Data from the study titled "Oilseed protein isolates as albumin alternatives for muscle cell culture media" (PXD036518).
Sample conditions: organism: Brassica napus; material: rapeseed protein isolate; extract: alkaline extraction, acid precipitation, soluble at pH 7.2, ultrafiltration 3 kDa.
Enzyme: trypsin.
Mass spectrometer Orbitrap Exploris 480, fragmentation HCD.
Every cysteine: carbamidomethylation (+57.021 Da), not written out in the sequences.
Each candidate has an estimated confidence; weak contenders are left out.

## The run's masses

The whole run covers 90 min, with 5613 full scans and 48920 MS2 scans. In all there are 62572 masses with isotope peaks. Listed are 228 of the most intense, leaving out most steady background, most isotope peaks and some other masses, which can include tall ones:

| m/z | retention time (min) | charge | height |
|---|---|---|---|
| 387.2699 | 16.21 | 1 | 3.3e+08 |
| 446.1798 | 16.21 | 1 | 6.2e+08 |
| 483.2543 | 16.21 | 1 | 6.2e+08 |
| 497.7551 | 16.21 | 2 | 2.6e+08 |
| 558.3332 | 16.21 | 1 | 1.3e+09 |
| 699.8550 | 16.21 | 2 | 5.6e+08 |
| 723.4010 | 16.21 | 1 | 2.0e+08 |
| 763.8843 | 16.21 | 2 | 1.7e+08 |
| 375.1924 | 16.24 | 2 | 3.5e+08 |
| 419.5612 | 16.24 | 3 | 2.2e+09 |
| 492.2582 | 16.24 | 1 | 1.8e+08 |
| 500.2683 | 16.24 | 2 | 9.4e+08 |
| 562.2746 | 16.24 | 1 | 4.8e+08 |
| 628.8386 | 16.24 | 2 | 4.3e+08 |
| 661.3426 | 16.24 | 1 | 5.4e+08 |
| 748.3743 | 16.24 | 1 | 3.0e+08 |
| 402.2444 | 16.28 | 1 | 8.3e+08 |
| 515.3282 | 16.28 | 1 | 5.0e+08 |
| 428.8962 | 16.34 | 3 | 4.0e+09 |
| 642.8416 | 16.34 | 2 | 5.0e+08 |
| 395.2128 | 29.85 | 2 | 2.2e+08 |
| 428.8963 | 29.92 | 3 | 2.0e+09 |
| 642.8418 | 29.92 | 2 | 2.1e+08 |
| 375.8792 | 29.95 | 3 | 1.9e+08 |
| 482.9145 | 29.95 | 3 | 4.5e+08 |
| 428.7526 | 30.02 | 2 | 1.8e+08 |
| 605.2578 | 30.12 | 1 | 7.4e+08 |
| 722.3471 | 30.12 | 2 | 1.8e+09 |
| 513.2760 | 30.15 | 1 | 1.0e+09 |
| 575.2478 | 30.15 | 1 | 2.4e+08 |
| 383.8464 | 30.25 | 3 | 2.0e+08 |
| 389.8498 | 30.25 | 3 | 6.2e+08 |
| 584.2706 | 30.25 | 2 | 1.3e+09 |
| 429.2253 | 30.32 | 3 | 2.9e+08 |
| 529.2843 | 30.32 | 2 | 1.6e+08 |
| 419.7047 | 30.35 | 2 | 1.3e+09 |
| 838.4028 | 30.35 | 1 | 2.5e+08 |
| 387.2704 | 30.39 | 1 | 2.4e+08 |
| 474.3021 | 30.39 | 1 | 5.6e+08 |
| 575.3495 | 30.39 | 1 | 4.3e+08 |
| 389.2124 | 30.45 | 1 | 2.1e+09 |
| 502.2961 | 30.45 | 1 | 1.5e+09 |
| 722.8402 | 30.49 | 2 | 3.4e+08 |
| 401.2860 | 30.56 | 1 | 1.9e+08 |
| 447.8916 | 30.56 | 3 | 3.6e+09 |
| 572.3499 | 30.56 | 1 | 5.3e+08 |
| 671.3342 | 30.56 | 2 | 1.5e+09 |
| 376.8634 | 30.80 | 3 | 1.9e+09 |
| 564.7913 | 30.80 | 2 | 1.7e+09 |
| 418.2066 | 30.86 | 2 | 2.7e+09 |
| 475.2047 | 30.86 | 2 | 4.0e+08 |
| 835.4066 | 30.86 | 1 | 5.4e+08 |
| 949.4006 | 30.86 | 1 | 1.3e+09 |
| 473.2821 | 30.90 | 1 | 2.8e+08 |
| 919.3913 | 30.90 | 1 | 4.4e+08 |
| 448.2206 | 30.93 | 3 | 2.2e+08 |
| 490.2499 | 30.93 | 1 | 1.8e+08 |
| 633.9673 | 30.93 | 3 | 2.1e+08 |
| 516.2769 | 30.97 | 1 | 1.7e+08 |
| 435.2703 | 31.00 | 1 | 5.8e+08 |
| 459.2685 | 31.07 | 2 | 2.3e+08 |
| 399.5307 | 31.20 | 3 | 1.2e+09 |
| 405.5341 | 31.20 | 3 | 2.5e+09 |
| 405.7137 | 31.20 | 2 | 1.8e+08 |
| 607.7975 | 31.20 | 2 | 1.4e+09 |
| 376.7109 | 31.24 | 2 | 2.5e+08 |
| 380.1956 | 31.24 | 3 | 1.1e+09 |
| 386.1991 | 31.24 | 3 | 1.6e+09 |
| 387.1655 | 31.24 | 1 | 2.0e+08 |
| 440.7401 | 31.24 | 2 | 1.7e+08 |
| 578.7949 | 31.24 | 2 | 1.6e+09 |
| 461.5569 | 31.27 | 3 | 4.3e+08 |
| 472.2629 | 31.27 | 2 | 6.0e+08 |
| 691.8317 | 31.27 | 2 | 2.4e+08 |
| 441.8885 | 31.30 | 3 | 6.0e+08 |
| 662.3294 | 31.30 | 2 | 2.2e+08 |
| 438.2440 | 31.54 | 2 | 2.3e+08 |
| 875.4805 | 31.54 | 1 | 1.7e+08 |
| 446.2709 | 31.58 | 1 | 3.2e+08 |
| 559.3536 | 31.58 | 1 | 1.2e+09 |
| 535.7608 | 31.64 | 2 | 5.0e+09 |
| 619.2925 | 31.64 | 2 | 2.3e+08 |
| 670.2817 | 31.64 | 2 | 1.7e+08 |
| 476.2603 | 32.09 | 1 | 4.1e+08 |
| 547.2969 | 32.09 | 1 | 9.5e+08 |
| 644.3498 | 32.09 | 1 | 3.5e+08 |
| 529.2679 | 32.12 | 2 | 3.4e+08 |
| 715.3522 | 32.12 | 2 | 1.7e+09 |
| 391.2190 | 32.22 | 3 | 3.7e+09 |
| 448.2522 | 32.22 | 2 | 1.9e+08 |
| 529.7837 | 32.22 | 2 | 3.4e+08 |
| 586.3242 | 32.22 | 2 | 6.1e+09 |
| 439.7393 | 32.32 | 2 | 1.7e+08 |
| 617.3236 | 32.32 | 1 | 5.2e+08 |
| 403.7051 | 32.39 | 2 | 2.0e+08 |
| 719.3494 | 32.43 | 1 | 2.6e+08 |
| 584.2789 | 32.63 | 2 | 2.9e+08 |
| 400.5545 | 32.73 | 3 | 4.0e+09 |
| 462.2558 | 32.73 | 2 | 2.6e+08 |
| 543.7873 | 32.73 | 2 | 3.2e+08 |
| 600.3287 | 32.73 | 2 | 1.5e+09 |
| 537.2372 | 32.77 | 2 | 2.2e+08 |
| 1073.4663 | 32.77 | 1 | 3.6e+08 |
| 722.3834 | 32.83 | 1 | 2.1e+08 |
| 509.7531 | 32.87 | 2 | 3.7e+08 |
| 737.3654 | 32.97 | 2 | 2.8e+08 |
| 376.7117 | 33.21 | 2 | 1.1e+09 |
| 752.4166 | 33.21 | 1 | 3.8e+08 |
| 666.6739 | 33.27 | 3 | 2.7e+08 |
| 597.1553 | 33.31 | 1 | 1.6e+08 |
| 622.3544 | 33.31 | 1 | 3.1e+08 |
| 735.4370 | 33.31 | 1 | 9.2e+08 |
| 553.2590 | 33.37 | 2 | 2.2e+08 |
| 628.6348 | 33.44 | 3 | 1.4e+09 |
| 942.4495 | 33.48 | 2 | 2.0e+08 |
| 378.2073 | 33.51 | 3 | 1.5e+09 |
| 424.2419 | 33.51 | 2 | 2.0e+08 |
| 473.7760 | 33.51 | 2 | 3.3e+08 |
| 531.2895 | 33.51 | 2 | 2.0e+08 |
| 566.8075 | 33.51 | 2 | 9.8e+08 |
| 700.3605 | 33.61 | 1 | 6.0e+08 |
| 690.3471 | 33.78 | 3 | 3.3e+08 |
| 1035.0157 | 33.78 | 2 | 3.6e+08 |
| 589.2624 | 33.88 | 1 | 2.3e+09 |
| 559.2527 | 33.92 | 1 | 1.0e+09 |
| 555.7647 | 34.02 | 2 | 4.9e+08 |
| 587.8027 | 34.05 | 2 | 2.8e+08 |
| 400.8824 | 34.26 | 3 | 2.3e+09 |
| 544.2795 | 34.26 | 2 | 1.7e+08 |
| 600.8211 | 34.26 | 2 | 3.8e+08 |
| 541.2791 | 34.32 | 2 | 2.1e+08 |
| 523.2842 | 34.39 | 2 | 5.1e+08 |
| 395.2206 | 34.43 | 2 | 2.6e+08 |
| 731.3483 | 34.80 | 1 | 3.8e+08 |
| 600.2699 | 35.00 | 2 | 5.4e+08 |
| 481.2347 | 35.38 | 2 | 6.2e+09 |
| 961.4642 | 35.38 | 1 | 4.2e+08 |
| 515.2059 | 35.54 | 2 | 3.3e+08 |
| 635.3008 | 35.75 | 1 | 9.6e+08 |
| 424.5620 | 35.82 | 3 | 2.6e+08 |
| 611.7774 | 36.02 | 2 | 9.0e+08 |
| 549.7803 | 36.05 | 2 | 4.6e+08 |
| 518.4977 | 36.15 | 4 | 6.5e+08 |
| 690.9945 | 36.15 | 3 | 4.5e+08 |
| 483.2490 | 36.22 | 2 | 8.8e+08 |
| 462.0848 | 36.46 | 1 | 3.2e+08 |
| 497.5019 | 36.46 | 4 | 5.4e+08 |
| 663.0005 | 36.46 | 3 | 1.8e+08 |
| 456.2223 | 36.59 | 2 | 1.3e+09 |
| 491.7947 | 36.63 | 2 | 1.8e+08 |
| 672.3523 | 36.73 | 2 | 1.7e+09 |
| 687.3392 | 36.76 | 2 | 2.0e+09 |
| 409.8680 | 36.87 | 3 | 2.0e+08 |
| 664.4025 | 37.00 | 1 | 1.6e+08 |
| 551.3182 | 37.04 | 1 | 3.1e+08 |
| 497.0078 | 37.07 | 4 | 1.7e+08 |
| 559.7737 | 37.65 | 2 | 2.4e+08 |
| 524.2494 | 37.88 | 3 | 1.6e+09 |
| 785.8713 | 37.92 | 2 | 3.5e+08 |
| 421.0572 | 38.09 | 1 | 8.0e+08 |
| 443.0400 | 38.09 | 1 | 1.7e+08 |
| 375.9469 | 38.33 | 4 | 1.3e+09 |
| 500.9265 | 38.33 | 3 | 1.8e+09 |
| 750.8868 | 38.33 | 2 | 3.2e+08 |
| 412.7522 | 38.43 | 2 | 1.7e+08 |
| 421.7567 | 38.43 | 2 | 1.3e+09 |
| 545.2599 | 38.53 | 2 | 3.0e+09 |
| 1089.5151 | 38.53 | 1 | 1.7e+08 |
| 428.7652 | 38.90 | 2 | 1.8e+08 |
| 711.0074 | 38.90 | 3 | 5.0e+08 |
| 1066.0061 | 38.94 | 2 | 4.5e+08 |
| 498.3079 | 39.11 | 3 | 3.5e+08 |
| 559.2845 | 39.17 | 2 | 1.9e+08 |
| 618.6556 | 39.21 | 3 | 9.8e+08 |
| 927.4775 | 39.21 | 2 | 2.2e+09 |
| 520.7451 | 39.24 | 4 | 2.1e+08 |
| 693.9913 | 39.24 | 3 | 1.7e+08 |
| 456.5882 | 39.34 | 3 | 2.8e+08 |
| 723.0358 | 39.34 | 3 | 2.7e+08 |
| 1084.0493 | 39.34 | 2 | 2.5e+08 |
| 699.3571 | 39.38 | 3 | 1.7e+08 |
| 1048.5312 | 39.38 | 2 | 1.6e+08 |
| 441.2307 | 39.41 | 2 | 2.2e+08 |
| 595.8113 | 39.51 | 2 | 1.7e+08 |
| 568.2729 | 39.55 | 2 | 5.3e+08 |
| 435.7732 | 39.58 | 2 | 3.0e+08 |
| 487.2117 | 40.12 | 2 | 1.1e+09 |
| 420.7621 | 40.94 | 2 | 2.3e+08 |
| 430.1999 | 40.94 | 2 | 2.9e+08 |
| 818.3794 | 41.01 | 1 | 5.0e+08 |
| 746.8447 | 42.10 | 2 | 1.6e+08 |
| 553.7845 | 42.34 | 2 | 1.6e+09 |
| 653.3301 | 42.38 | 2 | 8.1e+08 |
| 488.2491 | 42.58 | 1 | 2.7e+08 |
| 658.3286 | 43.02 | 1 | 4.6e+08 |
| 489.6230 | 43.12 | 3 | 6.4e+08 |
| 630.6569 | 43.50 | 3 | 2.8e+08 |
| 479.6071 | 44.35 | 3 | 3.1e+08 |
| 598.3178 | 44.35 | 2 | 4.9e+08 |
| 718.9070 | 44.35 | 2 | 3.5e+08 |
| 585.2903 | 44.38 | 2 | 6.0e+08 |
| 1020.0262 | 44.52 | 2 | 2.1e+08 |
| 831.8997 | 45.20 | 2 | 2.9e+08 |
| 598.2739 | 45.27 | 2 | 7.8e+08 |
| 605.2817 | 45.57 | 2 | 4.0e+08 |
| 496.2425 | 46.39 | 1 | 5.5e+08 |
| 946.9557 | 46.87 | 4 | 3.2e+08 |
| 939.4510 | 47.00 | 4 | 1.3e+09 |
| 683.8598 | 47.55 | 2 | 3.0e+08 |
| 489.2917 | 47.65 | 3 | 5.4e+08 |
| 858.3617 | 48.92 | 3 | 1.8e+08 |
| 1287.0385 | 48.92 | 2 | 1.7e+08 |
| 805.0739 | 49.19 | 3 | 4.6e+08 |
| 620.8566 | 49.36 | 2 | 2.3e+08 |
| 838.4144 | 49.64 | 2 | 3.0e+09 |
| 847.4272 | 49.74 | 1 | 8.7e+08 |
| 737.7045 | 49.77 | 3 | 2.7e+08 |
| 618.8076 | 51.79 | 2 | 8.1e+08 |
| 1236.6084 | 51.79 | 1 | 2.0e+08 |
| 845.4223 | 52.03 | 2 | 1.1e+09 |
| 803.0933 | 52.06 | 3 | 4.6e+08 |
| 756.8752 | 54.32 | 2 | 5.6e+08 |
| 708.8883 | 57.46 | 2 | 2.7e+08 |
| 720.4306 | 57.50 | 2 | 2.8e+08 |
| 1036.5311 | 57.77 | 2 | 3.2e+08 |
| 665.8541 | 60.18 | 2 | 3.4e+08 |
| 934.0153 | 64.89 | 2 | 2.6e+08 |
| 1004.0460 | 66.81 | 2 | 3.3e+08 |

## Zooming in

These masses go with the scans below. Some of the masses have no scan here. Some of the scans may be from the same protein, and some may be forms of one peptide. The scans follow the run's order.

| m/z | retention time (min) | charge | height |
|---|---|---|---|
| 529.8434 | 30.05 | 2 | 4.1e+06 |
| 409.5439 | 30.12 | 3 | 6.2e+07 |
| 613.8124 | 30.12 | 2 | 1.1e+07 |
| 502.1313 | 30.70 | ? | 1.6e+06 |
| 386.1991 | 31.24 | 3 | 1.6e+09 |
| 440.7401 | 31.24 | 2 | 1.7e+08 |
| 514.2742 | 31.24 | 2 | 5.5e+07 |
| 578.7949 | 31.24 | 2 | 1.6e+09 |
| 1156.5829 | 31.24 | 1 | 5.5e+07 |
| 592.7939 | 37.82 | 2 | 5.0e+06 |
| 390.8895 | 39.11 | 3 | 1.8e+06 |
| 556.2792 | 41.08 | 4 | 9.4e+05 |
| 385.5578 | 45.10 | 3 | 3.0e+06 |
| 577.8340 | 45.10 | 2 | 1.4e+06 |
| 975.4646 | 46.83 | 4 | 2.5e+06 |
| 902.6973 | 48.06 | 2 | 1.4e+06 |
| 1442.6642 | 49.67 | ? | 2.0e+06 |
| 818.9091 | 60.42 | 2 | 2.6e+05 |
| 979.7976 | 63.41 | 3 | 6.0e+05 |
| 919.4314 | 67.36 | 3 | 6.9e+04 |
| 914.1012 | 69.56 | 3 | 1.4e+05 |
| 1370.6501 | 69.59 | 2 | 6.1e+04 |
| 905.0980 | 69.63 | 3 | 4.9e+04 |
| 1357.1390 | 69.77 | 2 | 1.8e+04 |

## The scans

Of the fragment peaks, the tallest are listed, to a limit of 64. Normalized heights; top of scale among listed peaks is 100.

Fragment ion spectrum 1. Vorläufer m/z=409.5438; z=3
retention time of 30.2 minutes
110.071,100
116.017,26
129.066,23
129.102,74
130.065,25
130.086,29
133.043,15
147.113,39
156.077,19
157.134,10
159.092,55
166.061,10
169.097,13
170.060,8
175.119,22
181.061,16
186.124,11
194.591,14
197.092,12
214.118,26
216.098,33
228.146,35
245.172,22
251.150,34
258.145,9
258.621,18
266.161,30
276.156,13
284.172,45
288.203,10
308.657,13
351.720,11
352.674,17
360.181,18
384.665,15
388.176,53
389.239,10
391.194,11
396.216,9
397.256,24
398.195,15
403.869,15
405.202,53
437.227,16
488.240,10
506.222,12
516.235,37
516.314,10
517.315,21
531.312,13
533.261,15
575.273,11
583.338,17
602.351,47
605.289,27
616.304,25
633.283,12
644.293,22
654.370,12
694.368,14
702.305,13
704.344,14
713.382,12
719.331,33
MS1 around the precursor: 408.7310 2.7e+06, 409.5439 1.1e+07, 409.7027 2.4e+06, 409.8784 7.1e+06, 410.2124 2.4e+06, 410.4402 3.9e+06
Ranking:
1) RACQQWLHK, probability 99%
Source protein: Napin-3 (P80208)
What each peak is: 110.07 -> H immonium, 129.10 -> y1-18, 159.09 -> W immonium, 388.18 -> b3, 284.17 -> y2, 147.11 -> y1, 516.24 -> b4, 228.15 -> b2, 266.16 -> y2-18, 130.09 -> y1-17, 397.26 -> y3, 644.29 -> b5, 258.62 -> b4^2+, 360.18 -> a3, 583.34 -> y4, 437.23 -> internal WLH, 403.87 -> prec-17^3+, 133.04 -> C(cam) immonium, 694.37 -> y5-17, 194.59 -> b3^2+, 488.24 -> a4

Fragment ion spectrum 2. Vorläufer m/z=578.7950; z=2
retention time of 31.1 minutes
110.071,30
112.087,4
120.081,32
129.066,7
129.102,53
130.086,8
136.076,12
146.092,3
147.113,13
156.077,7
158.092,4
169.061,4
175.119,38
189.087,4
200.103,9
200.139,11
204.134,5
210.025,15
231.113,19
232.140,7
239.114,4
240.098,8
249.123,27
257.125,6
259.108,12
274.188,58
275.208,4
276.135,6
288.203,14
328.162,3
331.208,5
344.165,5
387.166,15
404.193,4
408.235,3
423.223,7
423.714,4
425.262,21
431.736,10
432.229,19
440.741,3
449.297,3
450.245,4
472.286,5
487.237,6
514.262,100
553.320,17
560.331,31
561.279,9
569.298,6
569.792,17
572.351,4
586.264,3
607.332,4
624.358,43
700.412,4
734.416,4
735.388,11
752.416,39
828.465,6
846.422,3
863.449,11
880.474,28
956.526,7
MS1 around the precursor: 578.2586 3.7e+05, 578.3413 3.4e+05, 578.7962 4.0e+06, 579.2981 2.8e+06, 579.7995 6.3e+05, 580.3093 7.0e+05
Ranking:
1) EFQQAQHLR, probability 99%
Source protein: Napin-3 (P80208)
What each peak is: 624.36 -> y5, 752.42 -> y6, 175.12 -> y1, 120.08 -> F immonium, 110.07 -> H immonium, 880.47 -> y7, 249.12 -> a2, 425.26 -> y3, 432.23 -> y7-17^2+, 569.79 -> prec-18^2+, 553.32 -> y4, 387.17 -> b3-18, 288.20 -> y2, 259.11 -> b2-18, 735.39 -> y6-17, 863.45 -> y7-17, 200.10 -> internal QA, 257.13 -> internal QQ, 276.14 -> internal FQ, 112.09 -> R-17 immonium, 450.25 -> internal AQHL, 158.09 -> y1-17, 607.33 -> y5-17, 404.19 -> internal FQQ, 586.26 -> b5-18, 440.74 -> y7^2+, 408.24 -> y3-17, 328.16 -> internal QQA

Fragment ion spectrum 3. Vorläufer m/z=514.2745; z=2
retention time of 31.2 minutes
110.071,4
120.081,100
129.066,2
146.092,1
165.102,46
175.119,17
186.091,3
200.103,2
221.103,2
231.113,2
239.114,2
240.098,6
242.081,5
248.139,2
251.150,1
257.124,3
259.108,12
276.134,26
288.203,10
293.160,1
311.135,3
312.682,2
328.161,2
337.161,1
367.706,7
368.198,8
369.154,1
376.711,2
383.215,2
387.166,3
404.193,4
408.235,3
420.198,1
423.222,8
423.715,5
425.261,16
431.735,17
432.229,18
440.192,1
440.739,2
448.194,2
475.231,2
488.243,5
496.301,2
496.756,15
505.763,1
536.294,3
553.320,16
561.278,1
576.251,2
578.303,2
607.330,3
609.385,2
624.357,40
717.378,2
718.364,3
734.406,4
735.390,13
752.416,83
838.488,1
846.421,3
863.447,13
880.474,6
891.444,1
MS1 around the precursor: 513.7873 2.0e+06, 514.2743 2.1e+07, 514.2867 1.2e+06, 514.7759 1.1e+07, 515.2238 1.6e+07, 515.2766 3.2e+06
Compared with scan 2, this peptide measures about 129.04 Da lighter. The two peak together, so the shorter may have broken off the longer in the ion source. Recurring here: that scan's y1, y2, y3, y4, y5, y6, y7 and y7^2+.
Ranking:
1) FQQAQHLR, probability 99%
Source protein: Napin-3 (P80208)
What each peak is: 120.08 -> F immonium, 752.42 -> y6, 624.36 -> y5, 276.13 -> b2, 432.23 -> y7-17^2+, 175.12 -> y1, 553.32 -> y4, 425.26 -> y3, 735.39 -> y6-17, 863.45 -> y7-17, 259.11 -> b2-17, 288.20 -> y2, 368.20 -> y6-17^2+, 880.47 -> y7, 404.19 -> b3, 110.07 -> H immonium, 607.33 -> y5-17, 387.17 -> b3-17, 536.29 -> y4-17, 408.24 -> y3-17, 257.12 -> internal QQ, 248.14 -> a2, 440.74 -> y7^2+, 200.10 -> internal QA, 376.71 -> y6^2+, 328.16 -> internal QQA, 312.68 -> y5^2+, 475.23 -> b4, 337.16 -> internal AQH, 251.15 -> internal HL, 505.76 -> prec-17^2+

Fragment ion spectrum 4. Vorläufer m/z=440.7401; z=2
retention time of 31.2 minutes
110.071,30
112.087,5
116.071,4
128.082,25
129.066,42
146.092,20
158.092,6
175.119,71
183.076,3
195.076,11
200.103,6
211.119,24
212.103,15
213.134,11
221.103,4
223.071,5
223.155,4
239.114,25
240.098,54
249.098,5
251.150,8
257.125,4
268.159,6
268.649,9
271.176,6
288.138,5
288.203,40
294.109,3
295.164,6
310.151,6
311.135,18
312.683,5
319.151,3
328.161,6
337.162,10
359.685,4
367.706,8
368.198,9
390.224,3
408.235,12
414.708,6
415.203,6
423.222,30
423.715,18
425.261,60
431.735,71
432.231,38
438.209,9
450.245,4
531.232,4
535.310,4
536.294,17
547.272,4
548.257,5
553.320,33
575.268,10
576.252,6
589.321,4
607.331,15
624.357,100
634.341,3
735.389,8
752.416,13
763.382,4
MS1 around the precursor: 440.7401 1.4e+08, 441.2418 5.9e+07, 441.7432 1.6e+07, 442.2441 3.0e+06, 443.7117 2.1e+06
Against scan 3, the neutral mass is about 147.07 Da lighter. The two peak together, so the shorter may have broken off the longer in the ion source. Recurring here: scan 3's y1, y2, y3, y4, y5, y5^2+ and y6. Moved by the same mass: that scan's b3 to 257.13 (b2 here), b4 to 328.16 (b3 here).
Ranking:
1) QQAQHLR, probability 99%
Source protein: Napin-3 (P80208)
What each peak is: 624.36 -> y5, 175.12 -> y1, 431.74 -> prec-18^2+, 425.26 -> y3, 240.10 -> b2-17, 288.20 -> y2, 432.23 -> prec-17^2+, 553.32 -> y4, 110.07 -> H immonium, 239.11 -> b2-18, 311.14 -> b3-17, 536.29 -> y4-17, 607.33 -> y5-17, 752.42 -> y6, 408.24 -> y3-17, 575.27 -> b5-18, 337.16 -> internal AQH, 268.65 -> y4-17^2+, 368.20 -> y6-17^2+, 438.21 -> b4-18, 735.39 -> y6-17, 251.15 -> internal HL, 328.16 -> b3, 310.15 -> b3-18, 576.25 -> b5-17, 158.09 -> y1-17, 200.10 -> internal QA, 271.18 -> y2-17, 312.68 -> y5^2+, 288.14 -> b5-18^2+, 112.09 -> R-17 immonium, 257.13 -> b2, 535.31 -> y4-18, 223.16 -> internal HL-28, 450.25 -> internal AQHL

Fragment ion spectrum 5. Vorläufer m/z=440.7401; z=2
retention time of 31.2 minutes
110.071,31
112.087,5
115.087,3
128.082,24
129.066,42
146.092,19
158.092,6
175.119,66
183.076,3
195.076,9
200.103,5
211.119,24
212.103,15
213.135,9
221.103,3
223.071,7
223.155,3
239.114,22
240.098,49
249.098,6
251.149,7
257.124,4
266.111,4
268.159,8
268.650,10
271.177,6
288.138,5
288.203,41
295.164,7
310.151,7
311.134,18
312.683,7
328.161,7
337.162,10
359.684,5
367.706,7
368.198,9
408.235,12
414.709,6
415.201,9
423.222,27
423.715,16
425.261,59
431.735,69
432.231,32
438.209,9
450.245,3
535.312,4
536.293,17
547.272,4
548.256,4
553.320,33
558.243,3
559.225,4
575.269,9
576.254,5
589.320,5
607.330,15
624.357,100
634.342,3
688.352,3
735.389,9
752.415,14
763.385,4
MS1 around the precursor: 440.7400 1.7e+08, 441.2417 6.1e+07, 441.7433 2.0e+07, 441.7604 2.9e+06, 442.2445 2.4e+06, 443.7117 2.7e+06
Same precursor as scan 4 and at about the same time. Recurring here: that scan's b3, y1, y2, y3, y4, y5, y5^2+ and y6.
Ranking:
1) QQAQHLR, probability 99%
Source protein: Napin-3 (P80208)
What each peak is: 624.36 -> y5, 431.74 -> prec-18^2+, 175.12 -> y1, 425.26 -> y3, 240.10 -> b2-17, 288.20 -> y2, 553.32 -> y4, 432.23 -> prec-17^2+, 110.07 -> H immonium, 239.11 -> b2-18, 311.13 -> b3-17, 536.29 -> y4-17, 607.33 -> y5-17, 752.42 -> y6, 408.24 -> y3-17, 337.16 -> internal AQH, 268.65 -> y4-17^2+, 368.20 -> y6-17^2+, 575.27 -> b5-18, 438.21 -> b4-18, 735.39 -> y6-17, 251.15 -> internal HL, 328.16 -> b3, 310.15 -> b3-18, 312.68 -> y5^2+, 158.09 -> y1-17, 271.18 -> y2-17, 200.10 -> internal QA, 576.25 -> b5-17, 112.09 -> R-17 immonium, 288.14 -> b5-18^2+, 257.12 -> b2, 535.31 -> y4-18, 688.35 -> b6-18, 450.25 -> internal AQHL, 223.16 -> internal HL-28

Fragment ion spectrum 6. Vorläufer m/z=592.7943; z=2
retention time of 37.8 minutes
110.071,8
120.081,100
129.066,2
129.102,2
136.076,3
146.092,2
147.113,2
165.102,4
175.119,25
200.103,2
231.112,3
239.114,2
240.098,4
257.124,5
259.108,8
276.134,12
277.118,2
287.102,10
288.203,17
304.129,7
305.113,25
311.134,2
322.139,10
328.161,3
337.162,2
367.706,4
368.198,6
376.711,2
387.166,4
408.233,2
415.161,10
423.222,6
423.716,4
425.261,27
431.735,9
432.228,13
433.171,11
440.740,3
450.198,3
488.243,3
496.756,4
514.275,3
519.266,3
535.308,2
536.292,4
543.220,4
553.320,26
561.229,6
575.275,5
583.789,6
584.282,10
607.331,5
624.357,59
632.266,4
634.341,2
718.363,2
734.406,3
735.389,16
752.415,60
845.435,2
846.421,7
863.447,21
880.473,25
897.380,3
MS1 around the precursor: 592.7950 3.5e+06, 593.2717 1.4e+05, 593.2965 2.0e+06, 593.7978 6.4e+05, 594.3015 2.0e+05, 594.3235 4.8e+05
Against scan 2, the neutral mass is about 28.00 Da heavier. Shared peaks include that scan's y1, y2, y3, y4, y5, y6, y7 and y7^2+.
Ranking:
1) (fo)-EFQQAQHLR, probability 90%
Source protein: Napin-3 (P80208)
What each peak is: 120.08 -> F immonium, 752.42 -> y6, 624.36 -> y5, 425.26 -> y3, 553.32 -> y4, 175.12 -> y1, 305.11 -> b2, 880.47 -> y7, 863.45 -> y7-17, 288.20 -> y2, 735.39 -> y6-17, 432.23 -> y7-17^2+, 276.13 -> internal FQ, 433.17 -> b3, 287.10 -> b2-18, 415.16 -> b3-18, 584.28 -> prec-17^2+, 110.07 -> H immonium, 368.20 -> y6-17^2+, 561.23 -> b4, 583.79 -> prec-18^2+, 607.33 -> y5-17, 257.12 -> internal QQ, 536.29 -> y4-17, 632.27 -> b5, 543.22 -> b4-18, 440.74 -> y7^2+, 897.38 -> b7, 328.16 -> internal QQA, 514.28 -> y8^2+, 376.71 -> y6^2+, 408.23 -> y3-17, 535.31 -> y4-18, 277.12 -> a2, 337.16 -> internal AQH, 200.10 -> internal QA

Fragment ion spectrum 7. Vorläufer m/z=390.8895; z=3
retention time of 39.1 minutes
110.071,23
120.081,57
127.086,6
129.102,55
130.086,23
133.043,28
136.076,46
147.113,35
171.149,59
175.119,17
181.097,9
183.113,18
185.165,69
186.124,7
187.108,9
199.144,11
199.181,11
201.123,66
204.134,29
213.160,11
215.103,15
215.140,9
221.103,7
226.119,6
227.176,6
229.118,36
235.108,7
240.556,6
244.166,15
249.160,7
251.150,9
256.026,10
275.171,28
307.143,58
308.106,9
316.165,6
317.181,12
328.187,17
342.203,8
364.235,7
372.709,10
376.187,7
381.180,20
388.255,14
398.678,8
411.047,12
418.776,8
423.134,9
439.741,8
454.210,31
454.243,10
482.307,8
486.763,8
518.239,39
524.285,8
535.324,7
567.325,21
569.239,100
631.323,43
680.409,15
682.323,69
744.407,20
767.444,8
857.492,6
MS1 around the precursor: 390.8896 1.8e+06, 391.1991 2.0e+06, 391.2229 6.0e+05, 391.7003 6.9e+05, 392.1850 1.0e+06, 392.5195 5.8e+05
Ranking:
1) VVDLIIHM(ox)SK, probability 99%
Source protein: glyceraldehyde-3-phosphate dehydrogenase (phosphorylating) (DARMORV10_A08P32290.1, A0A817AKH6)
What each peak is: 171.15 -> a2, 129.10 -> y1-18, 631.32 -> y5, 518.24 -> y4, 147.11 -> y1, 110.07 -> H immonium, 130.09 -> y1-17, 567.33 -> y5-64, 381.18 -> y3, 744.41 -> y6, 328.19 -> internal VDL, 680.41 -> y6-64, 317.18 -> y3-64, 199.14 -> b2, 454.24 -> y4-64, 372.71 -> y6^2+, 486.76 -> y8^2+, 342.20 -> internal DLI, 364.24 -> internal IIH, 857.49 -> y7, 316.17 -> y5^2+

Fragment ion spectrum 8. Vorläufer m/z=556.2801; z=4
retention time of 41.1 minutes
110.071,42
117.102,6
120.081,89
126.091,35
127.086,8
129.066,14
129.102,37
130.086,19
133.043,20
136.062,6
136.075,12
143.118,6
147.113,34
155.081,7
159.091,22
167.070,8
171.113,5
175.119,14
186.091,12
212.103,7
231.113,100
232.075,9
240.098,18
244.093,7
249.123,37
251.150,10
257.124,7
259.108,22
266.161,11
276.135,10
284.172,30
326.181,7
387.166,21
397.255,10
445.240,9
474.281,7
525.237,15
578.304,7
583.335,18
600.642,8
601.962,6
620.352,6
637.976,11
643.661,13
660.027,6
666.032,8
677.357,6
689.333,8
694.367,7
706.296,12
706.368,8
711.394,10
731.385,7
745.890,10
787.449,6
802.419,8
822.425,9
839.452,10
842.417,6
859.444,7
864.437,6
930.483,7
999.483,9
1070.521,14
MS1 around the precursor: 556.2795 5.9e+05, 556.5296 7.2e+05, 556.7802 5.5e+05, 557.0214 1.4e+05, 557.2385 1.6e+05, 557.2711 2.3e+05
Compared with scan 1, the neutral mass is about 995.48 Da heavier. The peaks in common include that scan's y1, y2, y3 and y4.
Ranking:
1) EFQQAQHLR(me)ACQQWLHK, probability 85%
2) something else, probability 15%
Source protein: Napin-3 (P80208)
What each peak is: 120.08 -> F immonium, 110.07 -> H immonium, 249.12 -> a2, 129.10 -> y1-18, 147.11 -> y1, 284.17 -> y2, 259.11 -> b2-18, 159.09 -> W immonium, 387.17 -> b3-18, 133.04 -> C(cam) immonium, 130.09 -> y1-17, 583.34 -> y4, 1070.52 -> y8, 266.16 -> y2-18, 711.39 -> y5, 276.14 -> internal FQ, 839.45 -> y6, 251.15 -> internal HL, 397.26 -> y3, 745.89 -> y11^2+, 822.43 -> y6-17, 232.08 -> internal AC, 999.48 -> y7, 694.37 -> y5-17, 257.12 -> internal QQ

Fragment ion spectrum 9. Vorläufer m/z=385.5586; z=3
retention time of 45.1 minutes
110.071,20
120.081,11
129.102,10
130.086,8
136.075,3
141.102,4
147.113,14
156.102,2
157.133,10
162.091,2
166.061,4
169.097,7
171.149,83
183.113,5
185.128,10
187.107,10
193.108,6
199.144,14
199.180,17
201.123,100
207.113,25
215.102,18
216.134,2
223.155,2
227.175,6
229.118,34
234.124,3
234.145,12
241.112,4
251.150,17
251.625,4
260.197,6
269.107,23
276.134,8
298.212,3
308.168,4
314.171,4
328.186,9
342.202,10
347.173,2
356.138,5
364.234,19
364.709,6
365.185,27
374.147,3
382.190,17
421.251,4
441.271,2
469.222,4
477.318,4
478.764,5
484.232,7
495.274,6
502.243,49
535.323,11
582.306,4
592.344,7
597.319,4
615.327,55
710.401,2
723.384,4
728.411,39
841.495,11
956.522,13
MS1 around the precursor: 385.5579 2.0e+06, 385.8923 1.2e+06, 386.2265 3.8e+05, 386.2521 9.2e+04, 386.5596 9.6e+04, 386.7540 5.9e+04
Compared with scan 7, this peptide measures about 15.99 Da lighter. Recurring here: that scan's b2 and y1. Moved by the same mass, divided by the ion's charge: scan 7's y3 to 365.19, y4 to 502.24, y5 to 615.33, y5^2+ to 308.17, y6 to 728.41.
Ranking:
1) VVDLIIHMSK, probability 99%
Source protein: glyceraldehyde-3-phosphate dehydrogenase (phosphorylating) (DARMORV10_A08P32290.1, A0A817AKH6)
What each peak is: 201.12 -> internal DL-28, 171.15 -> a2, 615.33 -> y5, 502.24 -> y4, 728.41 -> y6, 229.12 -> internal DL, 365.19 -> y3, 269.11 -> internal HM, 110.07 -> H immonium, 364.23 -> internal IIH, 215.10 -> internal VD, 251.15 -> internal IH, 199.18 -> internal LI-28, 382.19 -> internal IHM, 199.14 -> b2, 147.11 -> y1, 956.52 -> y8, 234.15 -> y2, 841.50 -> y7, 129.10 -> y1-18, 187.11 -> internal VD-28, 342.20 -> internal DLI, 328.19 -> internal VDL, 130.09 -> y1-17, 484.23 -> y4-18, 227.18 -> internal LI, 495.27 -> internal IIHM, 364.71 -> y6^2+, 478.76 -> y8^2+, 356.14 -> internal HMS, 469.22 -> internal IHMS, 421.25 -> y7^2+, 314.17 -> b3, 477.32 -> internal LIIH, 251.63 -> y4^2+, 241.11 -> internal HM-28, 597.32 -> y5-18, 308.17 -> y5^2+, 710.40 -> y6-18, 223.16 -> internal IH-28, 216.13 -> y2-18, 347.17 -> y3-18, 441.27 -> internal VDLI

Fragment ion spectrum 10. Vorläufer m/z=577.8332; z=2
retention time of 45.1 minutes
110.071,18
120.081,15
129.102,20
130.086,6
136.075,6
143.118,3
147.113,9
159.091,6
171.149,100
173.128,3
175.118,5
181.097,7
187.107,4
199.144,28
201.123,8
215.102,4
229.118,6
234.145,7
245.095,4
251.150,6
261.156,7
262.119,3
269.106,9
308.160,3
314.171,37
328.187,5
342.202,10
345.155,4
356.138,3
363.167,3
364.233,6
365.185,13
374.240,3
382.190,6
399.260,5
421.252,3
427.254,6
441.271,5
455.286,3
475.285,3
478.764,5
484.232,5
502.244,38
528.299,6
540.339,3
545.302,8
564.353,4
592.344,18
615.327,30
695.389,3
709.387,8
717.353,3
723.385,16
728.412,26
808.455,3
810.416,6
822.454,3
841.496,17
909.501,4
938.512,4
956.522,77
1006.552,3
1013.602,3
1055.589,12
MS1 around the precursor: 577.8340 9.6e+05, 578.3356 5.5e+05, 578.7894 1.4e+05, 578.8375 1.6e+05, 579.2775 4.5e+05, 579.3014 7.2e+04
Same neutral mass as scan 9, at another charge and at about the same time. Recurring here: that scan's y3, y4, y5, y6, y7, y7^2+, y8 and y8^2+.
Ranking:
1) VVDLIIHMSK, probability 99%
Source protein: glyceraldehyde-3-phosphate dehydrogenase (phosphorylating) (DARMORV10_A08P32290.1, A0A817AKH6)
What each peak is: 171.15 -> a2, 956.52 -> y8, 502.24 -> y4, 314.17 -> b3, 615.33 -> y5, 199.14 -> b2, 728.41 -> y6, 129.10 -> y1-18, 110.07 -> H immonium, 841.50 -> y7, 365.19 -> y3, 1055.59 -> y9, 342.20 -> internal DLI, 269.11 -> internal HM, 147.11 -> y1, 201.12 -> internal DL-28, 234.15 -> y2, 382.19 -> internal IHM, 229.12 -> internal DL, 427.25 -> b4, 130.09 -> y1-17, 528.30 -> y9^2+, 364.23 -> internal IIH, 251.15 -> internal IH, 478.76 -> y8^2+, 399.26 -> a4, 328.19 -> internal VDL, 484.23 -> y4-18, 441.27 -> internal VDLI, 938.51 -> y8-18, 215.10 -> internal VD, 187.11 -> internal VD-28, 356.14 -> internal HMS, 421.25 -> y7^2+, 455.29 -> internal DLII, 540.34 -> b5
Another precursor seems to contribute: M(ox)PTVSFTIGGK (2+, m/z 577.30): 245.10 -> b2, 261.16 -> y3, 374.24 -> y4, 475.29 -> y5, 709.39 -> y7, 808.46 -> y8, 909.50 -> y9, 1006.55 -> y10

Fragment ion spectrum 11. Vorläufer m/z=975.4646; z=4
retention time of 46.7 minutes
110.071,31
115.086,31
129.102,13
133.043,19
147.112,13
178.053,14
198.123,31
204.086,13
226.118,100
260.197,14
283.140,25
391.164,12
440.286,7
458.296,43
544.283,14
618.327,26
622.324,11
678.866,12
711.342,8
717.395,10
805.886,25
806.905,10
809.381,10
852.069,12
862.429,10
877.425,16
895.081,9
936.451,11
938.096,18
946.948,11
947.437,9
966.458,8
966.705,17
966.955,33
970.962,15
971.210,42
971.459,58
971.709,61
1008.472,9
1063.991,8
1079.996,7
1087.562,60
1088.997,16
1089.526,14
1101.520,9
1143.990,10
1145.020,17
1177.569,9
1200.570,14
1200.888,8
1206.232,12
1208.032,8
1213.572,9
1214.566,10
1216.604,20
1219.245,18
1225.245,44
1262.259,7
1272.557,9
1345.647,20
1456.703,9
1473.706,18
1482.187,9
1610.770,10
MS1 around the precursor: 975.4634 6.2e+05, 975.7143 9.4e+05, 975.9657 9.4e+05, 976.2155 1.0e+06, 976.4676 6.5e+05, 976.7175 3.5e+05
Ranking:
1) SGPQGPQQRPPLLQQCCNELHQEEPLCVCPTLK, probability 99%
Source protein: Napin-3 (P80208)
What each peak is: 226.12 -> internal PQ, 971.71 -> prec-17^4+ 2nd isotope, 1087.56 -> y9, 971.46 -> prec-17^4+ isotope, 458.30 -> y4, 971.21 -> prec-17^4+, 966.96 -> b17^2+, 110.07 -> H immonium, 198.12 -> internal PQ-28, 618.33 -> y5, 283.14 -> internal GPQ, 805.89 -> y13^2+, 1345.65 -> y11, 1216.60 -> y10, 133.04 -> C(cam) immonium, 938.10 -> b24^3+, 1473.71 -> y12, 877.43 -> y7, 970.96 -> prec-18^4+, 544.28 -> y9^2+, 260.20 -> y2, 129.10 -> y1-18, 147.11 -> y1, 852.07 -> b22^3+, 678.87 -> b13^2+, 936.45 -> b9, 622.32 -> b12^2+, 862.43 -> y14^2+, 717.40 -> y6, 1143.99 -> y18^2+, 809.38 -> b21^3+, 1610.77 -> y13, 1213.57 -> b21^2+, 1482.19 -> y24^2+, 895.08 -> b23^3+, 1208.03 -> y19^2+, 1063.99 -> y17^2+, 1080.00 -> b19-17^2+, 440.29 -> y4-18

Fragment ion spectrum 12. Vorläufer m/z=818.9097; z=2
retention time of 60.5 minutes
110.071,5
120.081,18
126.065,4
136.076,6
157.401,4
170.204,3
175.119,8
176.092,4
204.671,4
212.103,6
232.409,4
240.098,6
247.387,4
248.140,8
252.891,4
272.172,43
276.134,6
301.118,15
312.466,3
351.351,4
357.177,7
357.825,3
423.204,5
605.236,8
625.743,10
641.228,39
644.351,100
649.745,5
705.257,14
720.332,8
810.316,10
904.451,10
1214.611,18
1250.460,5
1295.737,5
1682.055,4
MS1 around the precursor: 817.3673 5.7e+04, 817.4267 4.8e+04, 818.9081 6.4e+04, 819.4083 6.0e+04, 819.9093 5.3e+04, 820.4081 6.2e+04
Ranking:
1) QFFPNVAIGFEDPR, probability 90%
Source protein: PABS domain-containing protein (HID58_075569, A0ABQ7YK26)
What each peak is: 272.17 -> y2, 1214.61 -> y11, 120.08 -> F immonium, 904.45 -> y8, 175.12 -> y1, 720.33 -> y6, 248.14 -> a2, 276.13 -> b2, 423.20 -> b3

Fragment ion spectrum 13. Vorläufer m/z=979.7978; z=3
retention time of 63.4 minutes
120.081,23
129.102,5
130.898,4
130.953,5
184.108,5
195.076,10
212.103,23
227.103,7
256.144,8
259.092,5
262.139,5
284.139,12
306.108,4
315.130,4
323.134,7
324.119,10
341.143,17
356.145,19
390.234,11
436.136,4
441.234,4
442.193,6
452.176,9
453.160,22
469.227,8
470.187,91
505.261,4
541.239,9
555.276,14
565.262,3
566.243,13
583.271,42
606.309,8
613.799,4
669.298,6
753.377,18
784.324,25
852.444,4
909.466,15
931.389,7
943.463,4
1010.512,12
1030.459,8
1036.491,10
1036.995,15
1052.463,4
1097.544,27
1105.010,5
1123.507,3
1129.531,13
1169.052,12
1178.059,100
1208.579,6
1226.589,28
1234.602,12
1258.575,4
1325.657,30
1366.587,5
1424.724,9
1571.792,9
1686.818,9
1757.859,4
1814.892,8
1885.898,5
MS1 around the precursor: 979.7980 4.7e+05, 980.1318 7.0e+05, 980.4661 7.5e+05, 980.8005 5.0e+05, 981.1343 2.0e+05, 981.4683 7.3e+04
Ranking:
1) NPEEIPWGEAGADFVVESTGVFTDKDK, probability 99%
Source protein: glyceraldehyde-3-phosphate dehydrogenase (phosphorylating) (DARMORV10_A08P32290.1, A0A817AKH6)
What each peak is: 1178.06 -> y22^2+, 470.19 -> b4, 583.27 -> b5, 1325.66 -> y12, 1226.59 -> y11, 1097.54 -> y10, 212.10 -> b2, 120.08 -> F immonium, 453.16 -> b4-17, 356.15 -> internal PEE, 753.38 -> y6, 341.14 -> b3, 1037.00 -> y20^2+ isotope, 909.47 -> y8, 555.28 -> a5, 566.24 -> b5-17, 1129.53 -> y21^2+, 284.14 -> internal PW, 1010.51 -> y9, 1169.05 -> y22-18^2+, 1234.60 -> y23^2+, 390.23 -> y3, 324.12 -> b3-17, 1036.49 -> y20^2+, 195.08 -> b2-17, 1424.72 -> y13, 1571.79 -> y14, 1686.82 -> y15, 541.24 -> internal PWGEA, 452.18 -> b4-18, 1814.89 -> y17, 256.14 -> internal PW-28, 469.23 -> internal PEEI, 606.31 -> y5, 323.13 -> b3-18, 227.10 -> internal PE, 1208.58 -> y11-18, 442.19 -> a4, 129.10 -> y1-18, 184.11 -> a2, 1366.59 -> b13, 1885.90 -> y18, 262.14 -> y2, 259.09 -> internal EE, 315.13 -> internal GEAG, 505.26 -> y4, 852.44 -> y7, 943.46 -> y18^2+, 613.80 -> y11^2+, 1757.86 -> y16, 1052.46 -> b9, 565.26 -> b5-18, 1123.51 -> b10

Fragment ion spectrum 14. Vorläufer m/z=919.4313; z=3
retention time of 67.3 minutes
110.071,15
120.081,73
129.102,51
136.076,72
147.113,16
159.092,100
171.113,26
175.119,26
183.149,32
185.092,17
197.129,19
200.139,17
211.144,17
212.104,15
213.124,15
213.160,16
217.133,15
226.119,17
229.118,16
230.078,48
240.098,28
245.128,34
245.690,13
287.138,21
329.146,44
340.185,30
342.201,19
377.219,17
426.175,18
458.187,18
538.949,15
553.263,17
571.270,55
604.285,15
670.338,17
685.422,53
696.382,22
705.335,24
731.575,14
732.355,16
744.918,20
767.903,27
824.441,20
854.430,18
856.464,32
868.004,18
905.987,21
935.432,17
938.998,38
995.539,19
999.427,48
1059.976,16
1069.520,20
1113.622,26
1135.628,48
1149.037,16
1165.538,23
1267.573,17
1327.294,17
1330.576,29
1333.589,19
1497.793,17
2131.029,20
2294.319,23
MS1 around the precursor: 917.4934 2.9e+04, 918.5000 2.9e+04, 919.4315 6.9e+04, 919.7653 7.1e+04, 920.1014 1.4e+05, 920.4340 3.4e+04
Ranking:
1) NDVELVAVNDPFITTEYMTYM(ox)FK, probability 99%
Source protein: glyceraldehyde-3-phosphate dehydrogenase (phosphorylating) (DARMORV10_A08P32290.1, A0A817AKH6)
What each peak is: 120.08 -> F immonium, 136.08 -> Y immonium, 571.27 -> b5, 129.10 -> y1-18, 230.08 -> b2, 999.43 -> y7, 329.15 -> b3, 1330.58 -> y10, 705.34 -> y5, 1069.52 -> b10, 342.20 -> internal VEL, 458.19 -> b4, 553.26 -> b5-18, 935.43 -> y7-64, 670.34 -> b6, 377.22 -> y3-64, 147.11 -> y1, 604.29 -> y4

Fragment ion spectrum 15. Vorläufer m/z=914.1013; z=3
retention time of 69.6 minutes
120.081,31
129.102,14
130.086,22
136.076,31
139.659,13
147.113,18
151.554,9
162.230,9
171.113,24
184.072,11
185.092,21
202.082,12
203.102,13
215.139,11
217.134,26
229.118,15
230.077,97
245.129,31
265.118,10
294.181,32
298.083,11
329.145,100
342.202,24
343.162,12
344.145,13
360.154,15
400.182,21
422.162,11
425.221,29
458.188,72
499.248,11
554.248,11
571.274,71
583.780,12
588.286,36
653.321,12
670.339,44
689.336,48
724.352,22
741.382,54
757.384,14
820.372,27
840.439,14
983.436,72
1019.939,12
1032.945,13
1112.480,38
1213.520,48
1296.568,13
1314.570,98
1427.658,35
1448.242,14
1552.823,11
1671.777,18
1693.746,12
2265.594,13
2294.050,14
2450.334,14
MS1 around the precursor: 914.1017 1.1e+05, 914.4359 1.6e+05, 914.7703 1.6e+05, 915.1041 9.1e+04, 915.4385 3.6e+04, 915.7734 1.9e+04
Relative to scan 14, the neutral mass is about 15.99 Da lighter. Recurring here: that scan's b2, b3, b4, b5, b6 and y1. Moved by the same mass: that scan's y4 to 588.29, y5 to 689.34, y7 to 983.44, y10 to 1314.57.
Ranking:
1) NDVELVAVNDPFITTEYMTYMFK, probability 99%
Source protein: glyceraldehyde-3-phosphate dehydrogenase (phosphorylating) (DARMORV10_A08P32290.1, A0A817AKH6)
What each peak is: 329.15 -> b3, 1314.57 -> y10, 230.08 -> b2, 983.44 -> y7, 458.19 -> b4, 571.27 -> b5, 741.38 -> b7, 1213.52 -> y9, 689.34 -> y5, 670.34 -> b6, 1112.48 -> y8, 588.29 -> y4, 1427.66 -> y11, 294.18 -> y2, 136.08 -> Y immonium, 120.08 -> F immonium, 245.13 -> internal PF, 425.22 -> y3, 820.37 -> y6, 217.13 -> internal PF-28, 171.11 -> internal VA, 342.20 -> internal VEL, 724.35 -> b7-17, 130.09 -> y1-17, 185.09 -> internal TT-18, 400.18 -> internal AVND, 147.11 -> y1, 1671.78 -> y13, 229.12 -> internal VE, 360.15 -> internal DPF, 840.44 -> b8, 129.10 -> y1-18, 1296.57 -> y10-18, 203.10 -> internal TT, 344.15 -> internal DVE, 202.08 -> a2, 554.25 -> b5-17, 215.14 -> internal IT, 265.12 -> internal TY

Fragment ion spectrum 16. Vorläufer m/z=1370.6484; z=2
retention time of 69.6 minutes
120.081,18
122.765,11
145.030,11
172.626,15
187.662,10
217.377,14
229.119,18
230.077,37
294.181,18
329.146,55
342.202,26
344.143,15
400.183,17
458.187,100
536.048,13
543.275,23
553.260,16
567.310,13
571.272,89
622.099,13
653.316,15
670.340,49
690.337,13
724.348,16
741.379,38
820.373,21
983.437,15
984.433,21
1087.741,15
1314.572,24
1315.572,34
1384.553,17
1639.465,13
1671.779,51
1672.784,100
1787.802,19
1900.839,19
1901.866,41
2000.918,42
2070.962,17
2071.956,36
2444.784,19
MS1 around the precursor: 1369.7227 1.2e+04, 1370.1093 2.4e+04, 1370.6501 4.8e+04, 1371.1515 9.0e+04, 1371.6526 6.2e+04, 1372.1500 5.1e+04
Same neutral mass as scan 15, in a different charge state and at about the same time. Recurring here: scan 15's b5, b6, b7, y2, y6, y7, y10 and y13.
Ranking:
1) NDVELVAVNDPFITTEYMTYMFK, probability 99%
Source protein: glyceraldehyde-3-phosphate dehydrogenase (phosphorylating) (DARMORV10_A08P32290.1, A0A817AKH6)
What each peak is: 458.19 -> b4, 1672.78 -> y13 isotope, 571.27 -> b5, 329.15 -> b3, 1671.78 -> y13, 670.34 -> b6, 741.38 -> b7, 230.08 -> b2, 2071.96 -> y17 isotope, 1315.57 -> y10 isotope, 342.20 -> internal VEL, 1314.57 -> y10, 543.28 -> a5, 820.37 -> y6, 1900.84 -> y15, 120.08 -> F immonium, 229.12 -> internal VE, 294.18 -> y2, 400.18 -> internal AVND, 2070.96 -> y17, 553.26 -> b5-18, 724.35 -> b7-17, 983.44 -> y7, 653.32 -> b6-17, 344.14 -> internal DVE

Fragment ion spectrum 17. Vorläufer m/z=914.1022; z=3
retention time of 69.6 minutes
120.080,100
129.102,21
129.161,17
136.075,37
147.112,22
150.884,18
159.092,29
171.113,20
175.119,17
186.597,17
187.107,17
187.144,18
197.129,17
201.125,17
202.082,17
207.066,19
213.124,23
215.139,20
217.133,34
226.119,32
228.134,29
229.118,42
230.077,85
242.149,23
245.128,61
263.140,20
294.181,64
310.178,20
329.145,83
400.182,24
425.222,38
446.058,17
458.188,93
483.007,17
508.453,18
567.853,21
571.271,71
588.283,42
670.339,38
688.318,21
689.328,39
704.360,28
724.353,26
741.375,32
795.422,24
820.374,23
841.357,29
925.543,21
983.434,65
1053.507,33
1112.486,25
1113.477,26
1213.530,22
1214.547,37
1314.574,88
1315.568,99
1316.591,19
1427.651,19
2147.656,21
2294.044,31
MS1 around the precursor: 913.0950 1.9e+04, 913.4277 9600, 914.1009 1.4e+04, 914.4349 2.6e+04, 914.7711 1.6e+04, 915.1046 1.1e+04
Same neutral mass as scan 16, in a different charge state and at about the same time. Recurring here: scan 16's b4, b5, b6, b7, y2, y6, y7 and y10.
Ranking:
1) NDVELVAVNDPFITTEYMTYMFK, probability 99%
Source protein: glyceraldehyde-3-phosphate dehydrogenase (phosphorylating) (DARMORV10_A08P32290.1, A0A817AKH6)
What each peak is: 120.08 -> F immonium, 1315.57 -> y10 isotope, 458.19 -> b4, 1314.57 -> y10, 230.08 -> b2, 329.15 -> b3, 571.27 -> b5, 983.43 -> y7, 294.18 -> y2, 245.13 -> internal PF, 229.12 -> internal VE, 588.28 -> y4, 689.33 -> y5, 670.34 -> b6, 425.22 -> y3, 136.08 -> Y immonium, 217.13 -> internal PF-28, 741.38 -> b7, 724.35 -> b7-17, 1112.49 -> y8, 400.18 -> internal AVND, 820.37 -> y6, 147.11 -> y1, 1213.53 -> y9, 129.10 -> y1-18, 215.14 -> internal IT, 171.11 -> internal VA, 1427.65 -> y11, 187.14 -> internal IT-28, 202.08 -> a2, 197.13 -> internal IT-18, 201.13 -> internal VE-28

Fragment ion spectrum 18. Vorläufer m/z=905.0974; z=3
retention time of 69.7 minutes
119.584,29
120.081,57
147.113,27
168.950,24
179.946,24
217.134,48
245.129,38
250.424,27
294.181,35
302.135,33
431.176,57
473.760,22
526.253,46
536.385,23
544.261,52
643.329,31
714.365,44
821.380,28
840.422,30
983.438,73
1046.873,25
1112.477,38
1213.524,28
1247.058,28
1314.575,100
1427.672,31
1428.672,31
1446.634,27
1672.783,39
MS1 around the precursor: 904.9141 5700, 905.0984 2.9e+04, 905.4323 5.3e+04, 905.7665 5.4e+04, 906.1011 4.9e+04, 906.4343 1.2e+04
Ranking:
1) SDVELVAVNDPFITTEYMTYMFK, probability 99%
Source protein: a variant or close relative of glyceraldehyde-3-phosphate dehydrogenase (phosphorylating) (DARMORV10_A08P32290.1, A0A817AKH6)
What each peak is: 1314.58 -> y10, 983.44 -> y7, 120.08 -> F immonium, 431.18 -> b4, 544.26 -> b5, 217.13 -> internal PF-28, 526.25 -> b5-18, 714.37 -> b7, 1112.48 -> y8, 245.13 -> internal PF, 294.18 -> y2, 302.14 -> b3, 1428.67 -> y11 isotope, 643.33 -> b6, 1427.67 -> y11, 1213.52 -> y9, 147.11 -> y1

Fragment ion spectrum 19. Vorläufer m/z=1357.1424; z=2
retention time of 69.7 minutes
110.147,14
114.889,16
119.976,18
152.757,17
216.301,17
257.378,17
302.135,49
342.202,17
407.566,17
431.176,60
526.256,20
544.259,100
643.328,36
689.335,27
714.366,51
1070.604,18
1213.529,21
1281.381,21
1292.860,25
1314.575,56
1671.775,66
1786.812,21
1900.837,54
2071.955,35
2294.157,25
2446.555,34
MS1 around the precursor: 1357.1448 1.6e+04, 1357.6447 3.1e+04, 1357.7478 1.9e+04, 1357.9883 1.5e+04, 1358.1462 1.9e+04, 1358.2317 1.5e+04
The same neutral mass as scan 18, at another charge and at about the same time. Recurring here: scan 18's b3, b4, b5, b6, b7, y9 and y10.
Ranking:
1) SDVELVAVNDPFITTEYMTYMFK, probability 99%
Source protein: a variant or close relative of glyceraldehyde-3-phosphate dehydrogenase (phosphorylating) (DARMORV10_A08P32290.1, A0A817AKH6)
What each peak is: 544.26 -> b5, 1671.78 -> y13, 431.18 -> b4, 1314.58 -> y10, 1900.84 -> y15, 714.37 -> b7, 302.14 -> b3, 643.33 -> b6, 689.34 -> y5, 1213.53 -> y9, 1786.81 -> y14, 526.26 -> b5-18, 342.20 -> internal VEL

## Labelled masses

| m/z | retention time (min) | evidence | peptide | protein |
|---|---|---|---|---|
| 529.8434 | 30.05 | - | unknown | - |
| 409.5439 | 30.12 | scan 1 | RACQQWLHK | Napin-3 (P80208) |
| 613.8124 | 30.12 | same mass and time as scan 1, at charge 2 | RACQQWLHK | Napin-3 (P80208) |
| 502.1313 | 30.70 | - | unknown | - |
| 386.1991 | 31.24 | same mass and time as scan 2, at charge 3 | EFQQAQHLR | Napin-3 (P80208) |
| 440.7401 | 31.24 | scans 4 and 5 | QQAQHLR | Napin-3 (P80208) |
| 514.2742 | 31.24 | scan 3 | FQQAQHLR | Napin-3 (P80208) |
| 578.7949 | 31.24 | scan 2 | EFQQAQHLR | Napin-3 (P80208) |
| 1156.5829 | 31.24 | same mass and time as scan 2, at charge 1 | EFQQAQHLR | Napin-3 (P80208) |
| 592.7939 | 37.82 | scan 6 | (fo)-EFQQAQHLR | Napin-3 (P80208) |
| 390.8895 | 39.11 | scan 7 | VVDLIIHM(ox)SK | glyceraldehyde-3-phosphate dehydrogenase (phosphorylating) (A0A817AKH6) |
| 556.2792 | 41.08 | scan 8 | EFQQAQHLR(me)ACQQWLHK | Napin-3 (P80208) |
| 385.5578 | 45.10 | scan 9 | VVDLIIHMSK | glyceraldehyde-3-phosphate dehydrogenase (phosphorylating) (A0A817AKH6) |
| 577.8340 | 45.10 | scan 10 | VVDLIIHMSK | glyceraldehyde-3-phosphate dehydrogenase (phosphorylating) (A0A817AKH6) |
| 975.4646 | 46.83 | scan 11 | SGPQGPQQRPPLLQQCCNELHQEEPLCVCPTLK | Napin-3 (P80208) |
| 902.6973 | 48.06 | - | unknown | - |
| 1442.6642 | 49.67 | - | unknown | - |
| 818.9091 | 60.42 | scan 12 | QFFPNVAIGFEDPR | PABS domain-containing protein (A0ABQ7YK26) |
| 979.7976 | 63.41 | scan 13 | NPEEIPWGEAGADFVVESTGVFTDKDK | glyceraldehyde-3-phosphate dehydrogenase (phosphorylating) (A0A817AKH6) |
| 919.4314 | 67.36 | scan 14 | NDVELVAVNDPFITTEYMTYM(ox)FK | glyceraldehyde-3-phosphate dehydrogenase (phosphorylating) (A0A817AKH6) |
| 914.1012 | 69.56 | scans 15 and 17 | NDVELVAVNDPFITTEYMTYMFK | glyceraldehyde-3-phosphate dehydrogenase (phosphorylating) (A0A817AKH6) |
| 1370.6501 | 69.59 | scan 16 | NDVELVAVNDPFITTEYMTYMFK | glyceraldehyde-3-phosphate dehydrogenase (phosphorylating) (A0A817AKH6) |
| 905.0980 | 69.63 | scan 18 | SDVELVAVNDPFITTEYMTYMFK | a variant or close relative of glyceraldehyde-3-phosphate dehydrogenase (phosphorylating) (A0A817AKH6) |
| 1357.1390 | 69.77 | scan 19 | SDVELVAVNDPFITTEYMTYMFK | a variant or close relative of glyceraldehyde-3-phosphate dehydrogenase (phosphorylating) (A0A817AKH6) |

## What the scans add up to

- Scans 1, 2, 3, 4, 5, 6, 8 and 11: 6 peptides of Napin-3 (P80208). These scans cover residues 13-29 and 36-68 of its 125 residues.
- Scans 7, 9, 10, 13, 14, 15, 16, 17, 18 and 19: 4 peptides of glyceraldehyde-3-phosphate dehydrogenase (phosphorylating) (DARMORV10_A08P32290.1, A0A817AKH6) or of its close relatives.